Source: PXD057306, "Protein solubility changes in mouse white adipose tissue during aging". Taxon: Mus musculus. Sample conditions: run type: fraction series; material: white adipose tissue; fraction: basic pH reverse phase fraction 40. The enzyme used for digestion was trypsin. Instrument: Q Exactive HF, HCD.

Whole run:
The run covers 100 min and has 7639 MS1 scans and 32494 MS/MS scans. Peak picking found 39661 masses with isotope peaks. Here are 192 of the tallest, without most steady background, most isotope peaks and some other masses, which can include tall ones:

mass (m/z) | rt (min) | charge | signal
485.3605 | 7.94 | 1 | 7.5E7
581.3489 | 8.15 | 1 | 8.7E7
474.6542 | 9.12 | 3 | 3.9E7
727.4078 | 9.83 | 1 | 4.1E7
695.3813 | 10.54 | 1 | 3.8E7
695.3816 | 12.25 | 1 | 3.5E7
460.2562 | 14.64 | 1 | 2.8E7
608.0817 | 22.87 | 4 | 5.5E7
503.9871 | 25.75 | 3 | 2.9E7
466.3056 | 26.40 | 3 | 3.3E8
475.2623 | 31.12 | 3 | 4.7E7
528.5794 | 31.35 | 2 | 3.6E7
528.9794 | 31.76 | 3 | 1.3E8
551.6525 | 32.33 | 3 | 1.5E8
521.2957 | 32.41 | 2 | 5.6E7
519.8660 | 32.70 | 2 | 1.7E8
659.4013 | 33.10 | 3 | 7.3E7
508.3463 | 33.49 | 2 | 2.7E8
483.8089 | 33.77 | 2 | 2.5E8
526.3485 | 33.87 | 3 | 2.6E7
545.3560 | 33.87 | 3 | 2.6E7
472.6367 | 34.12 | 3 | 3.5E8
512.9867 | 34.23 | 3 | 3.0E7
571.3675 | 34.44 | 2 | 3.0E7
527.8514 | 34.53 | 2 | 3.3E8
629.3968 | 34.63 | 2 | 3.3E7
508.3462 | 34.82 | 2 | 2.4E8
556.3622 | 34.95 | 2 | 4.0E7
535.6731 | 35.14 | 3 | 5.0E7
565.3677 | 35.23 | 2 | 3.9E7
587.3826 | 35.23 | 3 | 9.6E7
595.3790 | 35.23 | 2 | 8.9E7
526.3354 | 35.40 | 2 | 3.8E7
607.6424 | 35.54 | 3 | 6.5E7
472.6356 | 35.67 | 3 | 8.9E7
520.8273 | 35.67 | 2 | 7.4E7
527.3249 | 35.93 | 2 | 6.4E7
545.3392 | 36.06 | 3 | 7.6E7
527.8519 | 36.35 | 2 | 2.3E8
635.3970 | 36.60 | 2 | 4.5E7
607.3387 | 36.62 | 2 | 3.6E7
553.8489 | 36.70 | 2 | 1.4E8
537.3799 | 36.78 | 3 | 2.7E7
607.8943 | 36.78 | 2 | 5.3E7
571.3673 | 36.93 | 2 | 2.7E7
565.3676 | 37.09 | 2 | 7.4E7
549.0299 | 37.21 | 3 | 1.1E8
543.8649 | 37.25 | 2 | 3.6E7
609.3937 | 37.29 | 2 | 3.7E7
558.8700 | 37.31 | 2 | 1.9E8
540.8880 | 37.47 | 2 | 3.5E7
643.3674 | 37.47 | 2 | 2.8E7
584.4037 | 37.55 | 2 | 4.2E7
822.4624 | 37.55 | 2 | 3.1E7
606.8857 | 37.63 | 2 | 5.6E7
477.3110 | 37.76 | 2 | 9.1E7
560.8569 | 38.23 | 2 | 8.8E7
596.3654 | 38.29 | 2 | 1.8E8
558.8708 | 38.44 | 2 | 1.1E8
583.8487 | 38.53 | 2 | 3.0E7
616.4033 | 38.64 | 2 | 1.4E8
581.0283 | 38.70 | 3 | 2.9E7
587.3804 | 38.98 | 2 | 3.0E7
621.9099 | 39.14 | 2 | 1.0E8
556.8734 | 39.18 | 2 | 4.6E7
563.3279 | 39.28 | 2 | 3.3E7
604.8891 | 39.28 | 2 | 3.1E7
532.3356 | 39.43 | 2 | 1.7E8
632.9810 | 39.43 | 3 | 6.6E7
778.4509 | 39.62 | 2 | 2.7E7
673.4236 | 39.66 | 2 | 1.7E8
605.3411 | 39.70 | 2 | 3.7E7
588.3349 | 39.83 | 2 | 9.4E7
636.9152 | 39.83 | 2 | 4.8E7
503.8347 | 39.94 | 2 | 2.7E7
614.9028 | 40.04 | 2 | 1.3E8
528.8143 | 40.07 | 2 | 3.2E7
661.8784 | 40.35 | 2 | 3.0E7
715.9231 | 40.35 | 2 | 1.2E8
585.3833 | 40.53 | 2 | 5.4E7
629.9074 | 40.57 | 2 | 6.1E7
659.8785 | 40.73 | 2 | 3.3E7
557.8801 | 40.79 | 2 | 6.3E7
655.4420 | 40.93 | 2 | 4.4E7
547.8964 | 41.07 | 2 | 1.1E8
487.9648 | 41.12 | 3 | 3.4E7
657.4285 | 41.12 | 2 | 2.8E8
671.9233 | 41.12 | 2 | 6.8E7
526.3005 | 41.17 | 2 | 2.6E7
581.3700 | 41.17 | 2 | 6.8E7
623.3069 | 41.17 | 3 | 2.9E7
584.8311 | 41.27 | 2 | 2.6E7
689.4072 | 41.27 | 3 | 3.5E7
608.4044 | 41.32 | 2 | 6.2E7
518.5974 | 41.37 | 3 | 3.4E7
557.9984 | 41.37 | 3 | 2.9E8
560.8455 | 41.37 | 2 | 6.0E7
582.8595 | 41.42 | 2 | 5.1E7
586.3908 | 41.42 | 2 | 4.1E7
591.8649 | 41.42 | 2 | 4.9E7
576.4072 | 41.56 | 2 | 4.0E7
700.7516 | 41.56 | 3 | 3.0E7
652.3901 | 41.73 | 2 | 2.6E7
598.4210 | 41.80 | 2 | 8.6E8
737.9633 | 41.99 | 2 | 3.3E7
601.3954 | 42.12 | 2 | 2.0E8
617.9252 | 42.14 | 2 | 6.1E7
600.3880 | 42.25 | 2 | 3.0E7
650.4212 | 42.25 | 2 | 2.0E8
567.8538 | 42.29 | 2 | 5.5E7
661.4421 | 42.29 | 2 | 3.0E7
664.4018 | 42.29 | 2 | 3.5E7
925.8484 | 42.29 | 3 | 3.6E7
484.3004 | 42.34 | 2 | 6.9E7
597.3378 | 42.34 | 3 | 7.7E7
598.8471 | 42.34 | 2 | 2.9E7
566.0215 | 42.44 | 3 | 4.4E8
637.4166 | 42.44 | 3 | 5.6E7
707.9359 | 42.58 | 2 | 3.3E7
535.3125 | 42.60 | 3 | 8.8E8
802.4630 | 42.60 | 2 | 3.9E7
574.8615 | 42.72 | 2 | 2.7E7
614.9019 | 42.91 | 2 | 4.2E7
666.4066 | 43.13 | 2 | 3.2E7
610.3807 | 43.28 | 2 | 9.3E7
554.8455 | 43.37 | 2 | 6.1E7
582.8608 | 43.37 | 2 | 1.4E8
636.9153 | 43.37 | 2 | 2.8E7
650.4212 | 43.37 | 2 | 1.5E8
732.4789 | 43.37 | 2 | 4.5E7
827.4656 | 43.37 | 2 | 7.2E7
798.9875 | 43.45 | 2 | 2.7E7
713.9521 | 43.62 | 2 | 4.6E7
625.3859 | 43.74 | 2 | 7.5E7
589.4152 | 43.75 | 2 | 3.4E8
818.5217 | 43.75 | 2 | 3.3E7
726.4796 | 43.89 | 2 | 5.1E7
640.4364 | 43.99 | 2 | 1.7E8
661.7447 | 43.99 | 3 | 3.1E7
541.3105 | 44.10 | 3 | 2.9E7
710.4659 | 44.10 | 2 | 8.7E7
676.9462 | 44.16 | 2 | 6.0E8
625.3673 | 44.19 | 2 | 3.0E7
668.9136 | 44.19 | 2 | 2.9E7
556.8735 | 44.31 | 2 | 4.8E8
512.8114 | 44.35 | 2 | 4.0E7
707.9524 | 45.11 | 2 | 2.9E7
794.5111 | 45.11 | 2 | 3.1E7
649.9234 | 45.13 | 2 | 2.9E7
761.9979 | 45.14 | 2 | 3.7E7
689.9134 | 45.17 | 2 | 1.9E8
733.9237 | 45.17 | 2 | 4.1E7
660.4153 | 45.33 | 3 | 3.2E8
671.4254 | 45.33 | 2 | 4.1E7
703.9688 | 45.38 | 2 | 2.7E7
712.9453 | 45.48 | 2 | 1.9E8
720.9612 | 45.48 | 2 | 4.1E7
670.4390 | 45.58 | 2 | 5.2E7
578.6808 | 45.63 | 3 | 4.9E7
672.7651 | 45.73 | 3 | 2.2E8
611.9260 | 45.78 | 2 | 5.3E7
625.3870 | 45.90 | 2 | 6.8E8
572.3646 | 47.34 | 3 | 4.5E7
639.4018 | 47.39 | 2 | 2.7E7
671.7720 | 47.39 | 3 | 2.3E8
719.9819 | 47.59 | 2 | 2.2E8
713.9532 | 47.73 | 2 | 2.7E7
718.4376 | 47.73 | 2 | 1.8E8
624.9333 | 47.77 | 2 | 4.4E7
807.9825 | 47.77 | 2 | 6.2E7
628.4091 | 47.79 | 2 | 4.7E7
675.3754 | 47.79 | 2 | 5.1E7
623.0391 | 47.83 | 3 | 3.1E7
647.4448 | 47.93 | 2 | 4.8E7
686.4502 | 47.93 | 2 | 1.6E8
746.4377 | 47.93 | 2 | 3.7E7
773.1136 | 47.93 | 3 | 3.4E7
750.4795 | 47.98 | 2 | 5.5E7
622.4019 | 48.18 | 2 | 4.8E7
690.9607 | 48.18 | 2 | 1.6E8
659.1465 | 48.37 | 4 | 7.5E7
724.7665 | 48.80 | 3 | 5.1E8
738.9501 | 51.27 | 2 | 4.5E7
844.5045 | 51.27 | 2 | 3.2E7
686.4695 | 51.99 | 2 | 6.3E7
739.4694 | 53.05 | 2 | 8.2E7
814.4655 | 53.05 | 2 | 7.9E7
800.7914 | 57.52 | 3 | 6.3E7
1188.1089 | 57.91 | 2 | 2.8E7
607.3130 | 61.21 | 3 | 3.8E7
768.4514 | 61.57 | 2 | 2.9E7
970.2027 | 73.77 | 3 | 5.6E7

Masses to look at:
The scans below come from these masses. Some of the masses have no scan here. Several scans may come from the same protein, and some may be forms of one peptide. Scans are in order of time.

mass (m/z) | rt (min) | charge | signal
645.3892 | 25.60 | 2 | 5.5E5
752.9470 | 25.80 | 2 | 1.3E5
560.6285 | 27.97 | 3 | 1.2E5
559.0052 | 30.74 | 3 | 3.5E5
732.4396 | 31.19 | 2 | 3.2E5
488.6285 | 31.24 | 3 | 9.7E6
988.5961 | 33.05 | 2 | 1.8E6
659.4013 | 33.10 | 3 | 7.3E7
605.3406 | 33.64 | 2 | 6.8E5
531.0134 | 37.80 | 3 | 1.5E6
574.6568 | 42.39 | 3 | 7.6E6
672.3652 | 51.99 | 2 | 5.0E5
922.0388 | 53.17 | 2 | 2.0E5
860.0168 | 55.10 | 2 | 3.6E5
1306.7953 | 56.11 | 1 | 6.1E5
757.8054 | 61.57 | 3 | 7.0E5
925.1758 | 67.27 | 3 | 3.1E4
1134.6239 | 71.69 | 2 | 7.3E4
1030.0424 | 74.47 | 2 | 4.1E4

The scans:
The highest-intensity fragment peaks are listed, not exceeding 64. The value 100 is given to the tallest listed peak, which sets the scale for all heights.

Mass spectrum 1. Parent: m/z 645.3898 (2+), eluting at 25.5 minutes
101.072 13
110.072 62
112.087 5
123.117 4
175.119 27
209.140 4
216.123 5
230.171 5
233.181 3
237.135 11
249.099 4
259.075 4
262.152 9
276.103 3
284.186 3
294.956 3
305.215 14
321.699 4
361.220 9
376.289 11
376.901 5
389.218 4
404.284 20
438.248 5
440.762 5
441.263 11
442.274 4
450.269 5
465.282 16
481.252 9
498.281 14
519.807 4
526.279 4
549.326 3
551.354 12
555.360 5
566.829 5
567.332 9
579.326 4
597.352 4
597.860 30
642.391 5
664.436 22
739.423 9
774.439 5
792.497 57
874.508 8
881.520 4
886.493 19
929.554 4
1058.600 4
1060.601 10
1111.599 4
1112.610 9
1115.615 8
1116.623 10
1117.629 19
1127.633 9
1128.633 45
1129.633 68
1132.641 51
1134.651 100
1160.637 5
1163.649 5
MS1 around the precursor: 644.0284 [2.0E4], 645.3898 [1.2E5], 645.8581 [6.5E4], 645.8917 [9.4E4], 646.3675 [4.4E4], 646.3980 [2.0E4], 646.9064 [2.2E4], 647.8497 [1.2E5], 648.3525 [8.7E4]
Possible identities:
* [TMTpro]-VFLQHVSR, near certain
Ions assigned: imm. Q 101.072, imm. H 110.072, imm. R-NH3 112.087, y1 175.119, y2 262.152, intact tag 305.215, y3 361.220, a1 376.289, internal-FLQ 389.218, b1 404.284, b5^2+ 465.282, y4-NH3 481.252, y4 498.281, internal-FLQH 526.279, b7-H2O^2+ 549.326, b2 551.354, b3 664.436, y6 739.423, b4 792.497, y7 886.493, b5 929.554

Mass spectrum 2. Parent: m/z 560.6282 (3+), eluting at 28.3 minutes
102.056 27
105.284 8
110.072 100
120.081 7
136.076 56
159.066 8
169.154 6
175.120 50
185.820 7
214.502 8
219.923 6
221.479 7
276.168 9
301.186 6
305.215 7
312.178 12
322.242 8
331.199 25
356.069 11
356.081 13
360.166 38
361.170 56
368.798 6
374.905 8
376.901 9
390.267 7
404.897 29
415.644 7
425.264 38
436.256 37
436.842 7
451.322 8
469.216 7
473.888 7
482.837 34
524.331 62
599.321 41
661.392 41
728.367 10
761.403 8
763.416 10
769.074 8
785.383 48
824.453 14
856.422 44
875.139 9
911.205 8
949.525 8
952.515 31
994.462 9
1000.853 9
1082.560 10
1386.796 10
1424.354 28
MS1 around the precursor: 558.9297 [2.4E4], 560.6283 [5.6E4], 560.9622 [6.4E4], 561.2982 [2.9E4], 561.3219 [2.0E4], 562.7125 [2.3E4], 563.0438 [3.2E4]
Possible identities:
* [TMTpro]-MYEGAYHVLHR, near certain
Ions assigned: imm. E 102.056, imm. H 110.072, imm. Y 136.076, y1 175.120, intact tag 305.215, y2 312.178, y5^2+ 331.199, y3 425.264, b1 436.256, y4 524.331, b2 599.321, y5 661.392, b3 728.367, b4 785.383, y6 824.453, b5 856.422, y8 952.515

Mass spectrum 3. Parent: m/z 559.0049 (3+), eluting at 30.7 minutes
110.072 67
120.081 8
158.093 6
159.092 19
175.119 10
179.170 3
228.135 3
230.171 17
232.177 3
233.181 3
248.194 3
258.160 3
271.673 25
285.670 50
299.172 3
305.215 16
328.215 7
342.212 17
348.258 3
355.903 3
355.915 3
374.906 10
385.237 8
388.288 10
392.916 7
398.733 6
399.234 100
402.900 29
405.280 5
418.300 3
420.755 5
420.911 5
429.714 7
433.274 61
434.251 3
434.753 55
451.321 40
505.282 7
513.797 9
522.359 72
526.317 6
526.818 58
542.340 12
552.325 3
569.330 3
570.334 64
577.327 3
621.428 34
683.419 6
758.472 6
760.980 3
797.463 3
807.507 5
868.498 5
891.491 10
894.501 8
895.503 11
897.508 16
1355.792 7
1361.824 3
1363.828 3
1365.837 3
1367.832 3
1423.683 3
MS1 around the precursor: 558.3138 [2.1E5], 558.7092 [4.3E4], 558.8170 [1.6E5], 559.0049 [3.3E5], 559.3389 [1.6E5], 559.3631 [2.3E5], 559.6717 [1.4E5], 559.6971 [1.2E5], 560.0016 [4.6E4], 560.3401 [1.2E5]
Possible identities:
* [TMTpro]-QHINAWVAK[TMTpro], near certain
Ions assigned: imm. H 110.072, imm. W 159.092, internal-IN 228.135, b2^2+ 285.670, internal-INA 299.172, intact tag 305.215, b3^2+ 342.212, b4^2+ 399.234, a1 405.280, b1 433.274, b5^2+ 434.753, y1 451.321, y2 522.359, a2 542.340, b2-H2O 552.325, b2 570.334, b7^2+ 577.327, y3 621.428, b3 683.419, b4 797.463, y4 807.507, b5 868.498

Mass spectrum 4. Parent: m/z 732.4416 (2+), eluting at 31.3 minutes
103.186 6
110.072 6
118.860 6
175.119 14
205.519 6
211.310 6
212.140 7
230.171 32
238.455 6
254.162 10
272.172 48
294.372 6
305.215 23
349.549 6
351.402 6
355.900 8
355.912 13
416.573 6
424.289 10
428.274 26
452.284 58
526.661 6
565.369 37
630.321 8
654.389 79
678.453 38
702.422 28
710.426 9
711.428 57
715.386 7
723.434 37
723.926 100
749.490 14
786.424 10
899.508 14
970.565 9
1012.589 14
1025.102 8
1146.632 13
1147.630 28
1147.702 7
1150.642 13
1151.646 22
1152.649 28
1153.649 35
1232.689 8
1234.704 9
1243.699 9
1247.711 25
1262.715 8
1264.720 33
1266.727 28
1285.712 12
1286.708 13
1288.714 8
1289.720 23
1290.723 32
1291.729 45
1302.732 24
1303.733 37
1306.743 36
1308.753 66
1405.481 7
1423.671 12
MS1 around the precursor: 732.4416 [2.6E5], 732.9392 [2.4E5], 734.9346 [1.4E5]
Possible identities:
* [TMTpro]-FLIATGERPR, near certain
Ions assigned: y1 175.119, y2-H2O 254.162, y2 272.172, intact tag 305.215, a1 424.289, y3 428.274, b1 452.284, b2 565.369, b3 678.453, y6 715.386, p-H2O^2+ 723.434, p-NH3^2+ 723.926, b4 749.490, y7 786.424, y8 899.508, y9 1012.589

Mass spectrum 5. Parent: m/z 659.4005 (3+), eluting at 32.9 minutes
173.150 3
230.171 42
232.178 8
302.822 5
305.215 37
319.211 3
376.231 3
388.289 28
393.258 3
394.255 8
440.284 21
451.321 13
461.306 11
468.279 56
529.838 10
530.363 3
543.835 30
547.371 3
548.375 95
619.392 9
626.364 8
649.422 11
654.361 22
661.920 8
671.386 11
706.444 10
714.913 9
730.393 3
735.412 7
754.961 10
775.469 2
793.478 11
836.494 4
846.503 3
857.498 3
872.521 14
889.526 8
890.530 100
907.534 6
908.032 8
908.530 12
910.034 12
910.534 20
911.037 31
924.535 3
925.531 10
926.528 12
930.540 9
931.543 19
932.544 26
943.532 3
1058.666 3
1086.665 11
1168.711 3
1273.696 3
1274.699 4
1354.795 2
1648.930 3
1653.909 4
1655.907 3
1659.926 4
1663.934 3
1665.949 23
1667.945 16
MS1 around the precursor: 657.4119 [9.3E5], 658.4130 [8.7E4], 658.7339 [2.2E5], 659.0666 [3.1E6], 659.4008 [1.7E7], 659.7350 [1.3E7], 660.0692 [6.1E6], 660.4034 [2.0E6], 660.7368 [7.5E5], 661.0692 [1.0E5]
Possible identities:
* [TMTpro]-YWK[TMTpro]PSGTPK[TMTpro], near certain
Ions assigned: intact tag 305.215, a1 440.284, y1 451.321, b1 468.279, y2-H2O 530.363, b3^2+ 543.835, y2 548.375, internal-WK[TMTpro] 619.392, a2 626.364, y3 649.422, b2 654.361, y7^2+ 661.920, y4 706.444, b7^2+ 714.913, y8^2+ 754.961, y5-H2O 775.469, y5 793.478, y6-H2O 872.521, y6 890.530, a3 1058.666, b3 1086.665

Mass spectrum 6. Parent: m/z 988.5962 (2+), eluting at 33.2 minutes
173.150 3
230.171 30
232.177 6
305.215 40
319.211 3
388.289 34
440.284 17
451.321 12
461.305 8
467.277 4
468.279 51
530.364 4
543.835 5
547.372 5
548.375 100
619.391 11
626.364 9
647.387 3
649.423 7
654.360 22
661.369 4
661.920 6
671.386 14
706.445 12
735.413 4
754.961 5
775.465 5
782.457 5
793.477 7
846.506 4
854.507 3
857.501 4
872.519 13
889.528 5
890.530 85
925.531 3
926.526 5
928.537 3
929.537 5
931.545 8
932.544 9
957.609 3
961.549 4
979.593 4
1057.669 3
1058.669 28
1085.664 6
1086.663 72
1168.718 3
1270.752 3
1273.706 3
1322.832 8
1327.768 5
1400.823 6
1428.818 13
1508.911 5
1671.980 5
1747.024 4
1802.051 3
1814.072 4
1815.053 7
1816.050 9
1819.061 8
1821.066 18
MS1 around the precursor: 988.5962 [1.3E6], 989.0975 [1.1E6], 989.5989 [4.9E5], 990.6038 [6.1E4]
Same neutral mass as scan 5, in a different charge state and at about the same time. Recurring here: that scan's y1, y2, y3, y4, y5, y6, y7^2+ and y8^2+.
Possible identities:
* [TMTpro]-YWK[TMTpro]PSGTPK[TMTpro], near certain
Ions assigned: intact tag 305.215, a1 440.284, y1 451.321, b1 468.279, y2-H2O 530.364, y2 548.375, internal-WK[TMTpro] 619.391, a2 626.364, y3 649.423, b2 654.360, y7^2+ 661.920, y4 706.445, y8^2+ 754.961, y5-H2O 775.465, y5 793.477, y6-H2O 872.519, y6 890.530, p-H2O^2+ 979.593, a3 1058.669, b3 1086.663, b5 1270.752, y7 1322.832, b6 1327.768, a7 1400.823, b7 1428.818, y8 1508.911

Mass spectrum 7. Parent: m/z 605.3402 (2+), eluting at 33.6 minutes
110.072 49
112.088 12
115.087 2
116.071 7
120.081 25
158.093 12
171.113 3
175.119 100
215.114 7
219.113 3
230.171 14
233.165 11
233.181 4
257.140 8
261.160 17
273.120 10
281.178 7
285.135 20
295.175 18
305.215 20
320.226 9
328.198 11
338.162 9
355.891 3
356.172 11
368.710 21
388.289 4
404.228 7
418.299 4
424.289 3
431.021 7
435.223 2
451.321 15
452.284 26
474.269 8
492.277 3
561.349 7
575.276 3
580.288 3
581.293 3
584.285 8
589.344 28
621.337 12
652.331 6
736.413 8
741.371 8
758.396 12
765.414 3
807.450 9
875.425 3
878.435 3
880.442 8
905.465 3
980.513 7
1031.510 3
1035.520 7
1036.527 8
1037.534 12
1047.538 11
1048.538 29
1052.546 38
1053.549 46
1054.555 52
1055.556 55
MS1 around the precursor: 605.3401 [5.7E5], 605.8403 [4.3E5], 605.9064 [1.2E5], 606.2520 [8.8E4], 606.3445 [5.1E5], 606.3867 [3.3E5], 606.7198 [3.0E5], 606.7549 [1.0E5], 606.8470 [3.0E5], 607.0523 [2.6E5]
Possible identities:
* [TMTpro]-FHFAIDR, near certain
Ions assigned: imm. H 110.072, imm. R-NH3 112.088, imm. F 120.081, y1-NH3 158.093, y1 175.119, y2-NH3 273.120, intact tag 305.215, internal-HFA 356.172, b4^2+ 404.228, a1 424.289, b1 452.284, y4 474.269, a2 561.349, b2 589.344, y5 621.337, b3 736.413, y6-NH3 741.371, y6 758.396, b4 807.450

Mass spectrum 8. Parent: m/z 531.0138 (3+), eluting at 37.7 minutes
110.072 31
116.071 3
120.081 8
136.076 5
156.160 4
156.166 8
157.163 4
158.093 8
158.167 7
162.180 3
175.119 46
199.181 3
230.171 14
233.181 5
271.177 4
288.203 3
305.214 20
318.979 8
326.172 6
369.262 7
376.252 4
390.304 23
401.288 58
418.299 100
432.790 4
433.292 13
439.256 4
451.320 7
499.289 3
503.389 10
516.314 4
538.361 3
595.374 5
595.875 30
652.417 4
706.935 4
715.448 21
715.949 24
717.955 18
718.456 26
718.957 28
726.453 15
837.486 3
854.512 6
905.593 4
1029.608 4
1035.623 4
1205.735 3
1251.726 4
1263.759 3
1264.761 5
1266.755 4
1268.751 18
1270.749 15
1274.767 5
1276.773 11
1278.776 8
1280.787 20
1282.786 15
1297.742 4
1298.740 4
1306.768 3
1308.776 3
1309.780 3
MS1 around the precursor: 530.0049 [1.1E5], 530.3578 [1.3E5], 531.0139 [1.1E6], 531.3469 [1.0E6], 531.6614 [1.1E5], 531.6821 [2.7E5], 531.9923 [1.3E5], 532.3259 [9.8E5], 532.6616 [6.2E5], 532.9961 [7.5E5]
Possible identities:
* [TMTpro]-K[TMTpro]QPLDLIR, near certain
Ions assigned: y1-NH3 158.093, y1 175.119, y2-NH3 271.177, y2 288.203, intact tag 305.214, internal-PLD 326.172, b1^2+ 369.262, y3 401.288, b2^2+ 433.292, internal-PLDL 439.256, y4-NH3 499.289, y4 516.314, b4^2+ 538.361, b5^2+ 595.875, b6^2+ 652.417, y6 726.453, y7-NH3 837.486, y7 854.512

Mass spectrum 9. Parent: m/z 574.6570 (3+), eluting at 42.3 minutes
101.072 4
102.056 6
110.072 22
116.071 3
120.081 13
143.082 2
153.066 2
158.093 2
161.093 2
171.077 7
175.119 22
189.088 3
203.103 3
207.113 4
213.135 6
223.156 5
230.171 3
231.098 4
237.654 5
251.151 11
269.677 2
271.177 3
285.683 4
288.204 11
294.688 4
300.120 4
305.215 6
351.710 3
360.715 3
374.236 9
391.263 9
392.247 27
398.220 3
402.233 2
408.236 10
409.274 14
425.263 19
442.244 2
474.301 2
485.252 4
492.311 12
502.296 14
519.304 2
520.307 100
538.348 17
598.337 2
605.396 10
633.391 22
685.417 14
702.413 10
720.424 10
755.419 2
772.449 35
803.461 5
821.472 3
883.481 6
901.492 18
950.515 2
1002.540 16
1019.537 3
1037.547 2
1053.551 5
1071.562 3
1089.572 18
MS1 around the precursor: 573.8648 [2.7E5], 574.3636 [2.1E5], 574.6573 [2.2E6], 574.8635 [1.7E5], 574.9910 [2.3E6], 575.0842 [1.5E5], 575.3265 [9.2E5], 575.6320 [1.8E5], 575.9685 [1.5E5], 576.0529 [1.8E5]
Possible identities:
* [TMTpro]-SQISTESFLHLR, near certain
Ions assigned: imm. Q 101.072, imm. E 102.056, imm. H 110.072, imm. F 120.081, y1-NH3 158.093, internal-ST-CO 161.093, internal-ST-H2O 171.077, y1 175.119, internal-ST 189.088, internal-TE-CO 203.103, y3^2+ 213.135, internal-LH-CO 223.156, internal-TE 231.098, internal-LH 251.151, y4^2+ 269.677, y2-NH3 271.177, y2 288.204, intact tag 305.215, b1 392.247, internal-FLH 398.220, y3-NH3 408.236, y3 425.263, y7-H2O^2+ 442.244, internal-SFLH 485.252, a2 492.311, b2-H2O 502.296, b2 520.307, y4 538.348, a3 605.396, b3 633.391, y5 685.417, b4-H2O 702.413, b4 720.424, y6-NH3 755.419, y6 772.449, b5-H2O 803.461, b5 821.472, y7-H2O 883.481, y7 901.492, b6 950.515, y8 1002.540, b7-H2O 1019.537, b7 1037.547, y9-H2O 1071.562, y9 1089.572

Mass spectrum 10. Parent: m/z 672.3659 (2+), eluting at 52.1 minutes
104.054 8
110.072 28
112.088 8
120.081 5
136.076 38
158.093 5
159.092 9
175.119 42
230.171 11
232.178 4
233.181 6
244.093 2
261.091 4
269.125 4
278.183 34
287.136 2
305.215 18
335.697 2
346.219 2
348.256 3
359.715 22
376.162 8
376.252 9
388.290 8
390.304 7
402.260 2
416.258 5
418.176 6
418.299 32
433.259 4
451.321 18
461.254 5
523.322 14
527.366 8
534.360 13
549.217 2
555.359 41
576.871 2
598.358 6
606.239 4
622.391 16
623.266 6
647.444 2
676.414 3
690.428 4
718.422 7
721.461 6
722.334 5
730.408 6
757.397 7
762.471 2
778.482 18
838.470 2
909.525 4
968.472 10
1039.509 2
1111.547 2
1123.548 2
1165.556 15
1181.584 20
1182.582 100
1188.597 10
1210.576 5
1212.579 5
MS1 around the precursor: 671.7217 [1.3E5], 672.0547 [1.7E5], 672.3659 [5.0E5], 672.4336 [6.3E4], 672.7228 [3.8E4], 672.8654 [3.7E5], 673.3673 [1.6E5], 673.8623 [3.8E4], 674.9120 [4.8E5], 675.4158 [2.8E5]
Possible identities:
* [TMTpro]-AFVVGMMER, near certain
Ions assigned: imm. M 104.054, imm. R-NH3 112.088, imm. F 120.081, y1-NH3 158.093, y1 175.119, y2-NH3 287.136, intact tag 305.215, a1 348.256, b1 376.252, y3-NH3 418.176, b2 523.322, y4-NH3 549.217, y5-NH3 606.239, b3 622.391, y5 623.266, b4 721.461, y6 722.334, b5 778.482, b6 909.525, y8 968.472

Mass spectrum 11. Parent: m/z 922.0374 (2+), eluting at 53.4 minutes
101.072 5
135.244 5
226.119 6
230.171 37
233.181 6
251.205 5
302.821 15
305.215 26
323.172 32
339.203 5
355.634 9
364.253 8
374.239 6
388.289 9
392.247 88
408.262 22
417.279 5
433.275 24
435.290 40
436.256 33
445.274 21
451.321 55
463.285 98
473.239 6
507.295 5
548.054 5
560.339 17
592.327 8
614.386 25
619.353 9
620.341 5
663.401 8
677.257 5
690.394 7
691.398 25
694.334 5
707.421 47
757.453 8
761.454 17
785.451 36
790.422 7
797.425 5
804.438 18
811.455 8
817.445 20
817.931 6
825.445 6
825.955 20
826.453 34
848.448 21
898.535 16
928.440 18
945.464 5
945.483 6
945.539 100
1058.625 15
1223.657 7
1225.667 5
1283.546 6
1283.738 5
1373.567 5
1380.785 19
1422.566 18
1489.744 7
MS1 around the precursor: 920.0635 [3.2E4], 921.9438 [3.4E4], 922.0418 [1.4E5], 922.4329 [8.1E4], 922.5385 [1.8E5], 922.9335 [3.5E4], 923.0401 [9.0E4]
Possible identities:
* [TMTpro]-SAPPQLPSFYK[TMTpro], near certain
Ions assigned: imm. Q 101.072, internal-PQ 226.119, intact tag 305.215, internal-PPQ 323.172, internal-PQL 339.203, a1 364.253, b1 392.247, a2 435.290, internal-PPQL 436.256, b2-H2O 445.274, y1 451.321, b2 463.285, b3 560.339, y2 614.386, internal-PPQLPS 620.341, a5 757.453, y3 761.454, b5 785.451, b6 898.535, y5 945.539, y6 1058.625, y8 1283.738, y9 1380.785

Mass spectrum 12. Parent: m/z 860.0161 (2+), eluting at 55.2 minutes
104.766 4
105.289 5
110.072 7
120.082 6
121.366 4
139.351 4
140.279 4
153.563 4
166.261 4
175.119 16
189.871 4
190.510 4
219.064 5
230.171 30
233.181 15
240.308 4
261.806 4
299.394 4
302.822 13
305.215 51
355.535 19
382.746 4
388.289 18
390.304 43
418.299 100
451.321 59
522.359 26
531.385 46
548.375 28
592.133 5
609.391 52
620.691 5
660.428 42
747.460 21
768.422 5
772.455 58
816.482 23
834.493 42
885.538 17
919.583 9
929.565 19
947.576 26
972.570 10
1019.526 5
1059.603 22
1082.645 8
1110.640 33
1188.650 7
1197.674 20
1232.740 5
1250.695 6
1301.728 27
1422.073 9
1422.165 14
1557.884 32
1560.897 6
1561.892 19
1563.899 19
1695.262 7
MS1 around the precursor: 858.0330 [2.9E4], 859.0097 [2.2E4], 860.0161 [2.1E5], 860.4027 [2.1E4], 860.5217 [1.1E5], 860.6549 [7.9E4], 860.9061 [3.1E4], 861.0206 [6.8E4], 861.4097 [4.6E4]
Possible identities:
* [TMTpro]-ILESSLYSAK[TMTpro], near certain
Ions assigned: intact tag 305.215, a1 390.304, b1 418.299, y1 451.321, y2 522.359, b2 531.385, y3 609.391, b3 660.428, b4 747.460, y4 772.455, b5-H2O 816.482, b5 834.493, y5 885.538, a6 919.583, b6-H2O 929.565, b6 947.576, y6 972.570, y7 1059.603, a7 1082.645, b7 1110.640, y8 1188.650, b8 1197.674, b9-H2O 1250.695, y9 1301.728

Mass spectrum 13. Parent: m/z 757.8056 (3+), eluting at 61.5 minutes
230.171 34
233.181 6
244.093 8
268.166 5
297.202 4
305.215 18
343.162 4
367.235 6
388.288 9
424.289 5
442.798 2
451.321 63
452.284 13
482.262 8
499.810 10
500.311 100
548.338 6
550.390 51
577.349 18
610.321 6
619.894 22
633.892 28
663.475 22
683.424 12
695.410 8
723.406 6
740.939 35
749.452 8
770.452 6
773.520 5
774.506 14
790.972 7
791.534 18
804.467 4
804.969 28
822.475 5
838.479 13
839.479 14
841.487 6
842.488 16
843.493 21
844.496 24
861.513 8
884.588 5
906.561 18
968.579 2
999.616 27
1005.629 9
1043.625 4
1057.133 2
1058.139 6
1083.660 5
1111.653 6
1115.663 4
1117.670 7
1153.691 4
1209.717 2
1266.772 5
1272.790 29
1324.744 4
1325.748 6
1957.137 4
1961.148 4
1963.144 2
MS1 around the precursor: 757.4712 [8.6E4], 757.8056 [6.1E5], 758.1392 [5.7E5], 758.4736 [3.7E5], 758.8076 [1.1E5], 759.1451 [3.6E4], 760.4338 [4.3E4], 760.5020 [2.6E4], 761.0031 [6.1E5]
Possible identities:
* [TMTpro]-FK[TMTpro]DPGLVDQLVK[TMTpro], near certain
Ions assigned: internal-DQ 244.093, internal-PGL 268.166, intact tag 305.215, internal-VDQ 343.162, internal-PGLV 367.235, a1 424.289, b2^2+ 442.798, y1 451.321, b1 452.284, internal-PGLVD 482.262, b3^2+ 500.311, internal-K[TMTpro]D 548.338, y2 550.390, b5^2+ 577.349, internal-PGLVDQ 610.321, b6^2+ 633.892, y3 663.475, b7^2+ 683.424, b8^2+ 740.939, y4-H2O 773.520, y4-NH3 774.506, y4 791.534, b9^2+ 804.969, b10^2+ 861.513, b2 884.588, y5 906.561, b3 999.616, y6 1005.629, b5 1153.691, b6 1266.772, y9 1272.790

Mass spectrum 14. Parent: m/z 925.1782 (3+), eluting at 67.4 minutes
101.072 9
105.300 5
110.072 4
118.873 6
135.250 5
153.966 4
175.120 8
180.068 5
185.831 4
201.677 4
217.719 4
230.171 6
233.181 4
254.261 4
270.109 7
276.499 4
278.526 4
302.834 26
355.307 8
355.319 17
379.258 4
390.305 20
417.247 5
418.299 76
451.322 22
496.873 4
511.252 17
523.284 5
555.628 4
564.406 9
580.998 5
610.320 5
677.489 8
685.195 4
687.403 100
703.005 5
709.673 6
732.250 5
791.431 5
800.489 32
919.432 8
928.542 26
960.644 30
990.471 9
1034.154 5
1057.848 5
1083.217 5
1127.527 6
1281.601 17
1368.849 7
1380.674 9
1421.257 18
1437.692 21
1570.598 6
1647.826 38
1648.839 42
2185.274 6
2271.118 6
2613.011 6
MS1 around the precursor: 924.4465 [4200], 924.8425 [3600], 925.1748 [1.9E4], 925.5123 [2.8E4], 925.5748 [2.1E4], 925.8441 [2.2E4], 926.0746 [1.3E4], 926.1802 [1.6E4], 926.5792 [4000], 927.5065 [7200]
Possible identities:
* [TMTpro]-LPGDIQVVPIGVGPHANMQELER, near certain
Ions assigned: imm. Q 101.072, imm. H 110.072, y1 175.120, internal-PGD 270.109, a1 390.305, y3 417.247, b1 418.299, internal-PGDIQ 511.252, internal-PGDIQV 610.320, b4 687.403, b5 800.489, y7 919.432, b6 928.542, y8 990.471, y9 1127.527, y11 1281.601, y12 1380.674, y13 1437.692, y15 1647.826, y15 M+1 1648.839

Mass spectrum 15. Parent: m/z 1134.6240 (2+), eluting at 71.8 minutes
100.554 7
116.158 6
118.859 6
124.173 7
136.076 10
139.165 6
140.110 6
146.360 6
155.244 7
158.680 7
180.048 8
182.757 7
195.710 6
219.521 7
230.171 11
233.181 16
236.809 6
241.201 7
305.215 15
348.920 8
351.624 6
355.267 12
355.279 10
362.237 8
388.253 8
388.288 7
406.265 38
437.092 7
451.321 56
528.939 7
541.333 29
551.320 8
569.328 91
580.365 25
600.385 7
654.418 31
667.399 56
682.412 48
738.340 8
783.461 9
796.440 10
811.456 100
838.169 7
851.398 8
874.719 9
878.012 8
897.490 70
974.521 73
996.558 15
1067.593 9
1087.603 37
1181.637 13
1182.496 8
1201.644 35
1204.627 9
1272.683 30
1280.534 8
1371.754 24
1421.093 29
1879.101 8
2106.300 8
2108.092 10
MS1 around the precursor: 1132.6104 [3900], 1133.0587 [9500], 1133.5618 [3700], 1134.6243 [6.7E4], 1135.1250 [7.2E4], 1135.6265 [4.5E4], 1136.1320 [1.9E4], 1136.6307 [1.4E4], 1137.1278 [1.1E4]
Possible identities:
* [TMTpro]-TYIEYLNAVTESEK[TMTpro], near certain
Ions assigned: imm. Y 136.076, intact tag 305.215, b1 406.265, y1 451.321, a2 541.333, b2-H2O 551.320, b2 569.328, y2 580.365, a3 654.418, y3 667.399, b3 682.412, a4 783.461, y4 796.440, b4 811.456, y5 897.490, b5 974.521, y6 996.558, y7 1067.593, b6 1087.603, y8 1181.637, b7 1201.644, b8 1272.683, b9 1371.754

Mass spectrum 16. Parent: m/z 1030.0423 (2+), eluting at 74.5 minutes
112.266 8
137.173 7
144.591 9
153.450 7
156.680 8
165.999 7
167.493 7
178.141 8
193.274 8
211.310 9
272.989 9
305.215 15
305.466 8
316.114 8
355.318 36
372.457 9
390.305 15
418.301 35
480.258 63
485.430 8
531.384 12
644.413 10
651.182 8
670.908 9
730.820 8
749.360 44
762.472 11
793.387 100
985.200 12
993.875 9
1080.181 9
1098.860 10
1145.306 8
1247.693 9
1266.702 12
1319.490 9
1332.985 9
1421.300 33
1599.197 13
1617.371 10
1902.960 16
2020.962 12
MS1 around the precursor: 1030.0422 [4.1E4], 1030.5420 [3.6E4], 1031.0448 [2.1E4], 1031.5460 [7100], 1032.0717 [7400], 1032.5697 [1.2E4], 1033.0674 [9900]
Possible identities:
* [TMTpro]-LLSSGFEIDTPDTFGR, very likely
Ions assigned: intact tag 305.215, a1 390.305, b1 418.301, y4 480.258, b2 531.384, b5 762.472, y7 793.387, b9 1266.702

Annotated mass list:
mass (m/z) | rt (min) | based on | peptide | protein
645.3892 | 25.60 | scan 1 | [TMTpro]-VFLQHVSR | Ermp1
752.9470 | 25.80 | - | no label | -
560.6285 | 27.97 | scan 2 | [TMTpro]-MYEGAYHVLHR | Mgll
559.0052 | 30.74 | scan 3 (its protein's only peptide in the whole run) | [TMTpro]-QHINAWVAK[TMTpro] | Serpinb6b (rests on one peptide)
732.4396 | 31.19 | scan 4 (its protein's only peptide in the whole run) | [TMTpro]-FLIATGERPR | Txnrd1 (rests on one peptide)
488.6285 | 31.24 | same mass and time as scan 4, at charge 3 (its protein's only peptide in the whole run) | [TMTpro]-FLIATGERPR | Txnrd1 (rests on one peptide)
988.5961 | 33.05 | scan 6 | [TMTpro]-YWK[TMTpro]PSGTPK[TMTpro] | Mgll
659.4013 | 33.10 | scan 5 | [TMTpro]-YWK[TMTpro]PSGTPK[TMTpro] | Mgll
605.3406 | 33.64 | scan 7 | [TMTpro]-FHFAIDR | Oplah
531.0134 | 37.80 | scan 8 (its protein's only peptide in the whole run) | [TMTpro]-K[TMTpro]QPLDLIR | Ano6 (rests on one peptide)
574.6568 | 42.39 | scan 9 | [TMTpro]-SQISTESFLHLR | Oplah
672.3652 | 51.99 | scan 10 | [TMTpro]-AFVVGMMER | Vwf
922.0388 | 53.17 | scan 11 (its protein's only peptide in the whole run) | [TMTpro]-SAPPQLPSFYK[TMTpro] | Ddx42 (rests on one peptide)
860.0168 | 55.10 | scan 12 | [TMTpro]-ILESSLYSAK[TMTpro] | Itga5
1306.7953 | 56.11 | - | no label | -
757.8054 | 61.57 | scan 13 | [TMTpro]-FK[TMTpro]DPGLVDQLVK[TMTpro] | Sars1
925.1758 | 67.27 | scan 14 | [TMTpro]-LPGDIQVVPIGVGPHANMQELER | Vwf
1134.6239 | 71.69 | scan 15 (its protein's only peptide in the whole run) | [TMTpro]-TYIEYLNAVTESEK[TMTpro] | Agrn (rests on one peptide)
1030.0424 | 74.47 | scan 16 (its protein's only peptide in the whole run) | [TMTpro]-LLSSGFEIDTPDTFGR | Ankrd44 (rests on one peptide)

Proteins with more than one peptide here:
- Scans 2, 5 and 6: 2 peptides of Monoglyceride lipase (Mgll, O35678). These scans cover residues 34-42 and 263-273 of its 303 residues.
- Scans 7 and 9: 2 peptides of 5-oxoprolinase (Oplah, Q8K010). These scans cover residues 8-14 and 570-581 of its 1288 residues.
- Scans 10 and 14: 2 peptides of von Willebrand factor (Vwf, Q8CIZ8). These scans cover residues 1298-1306 and 1619-1641 of its 2813 residues.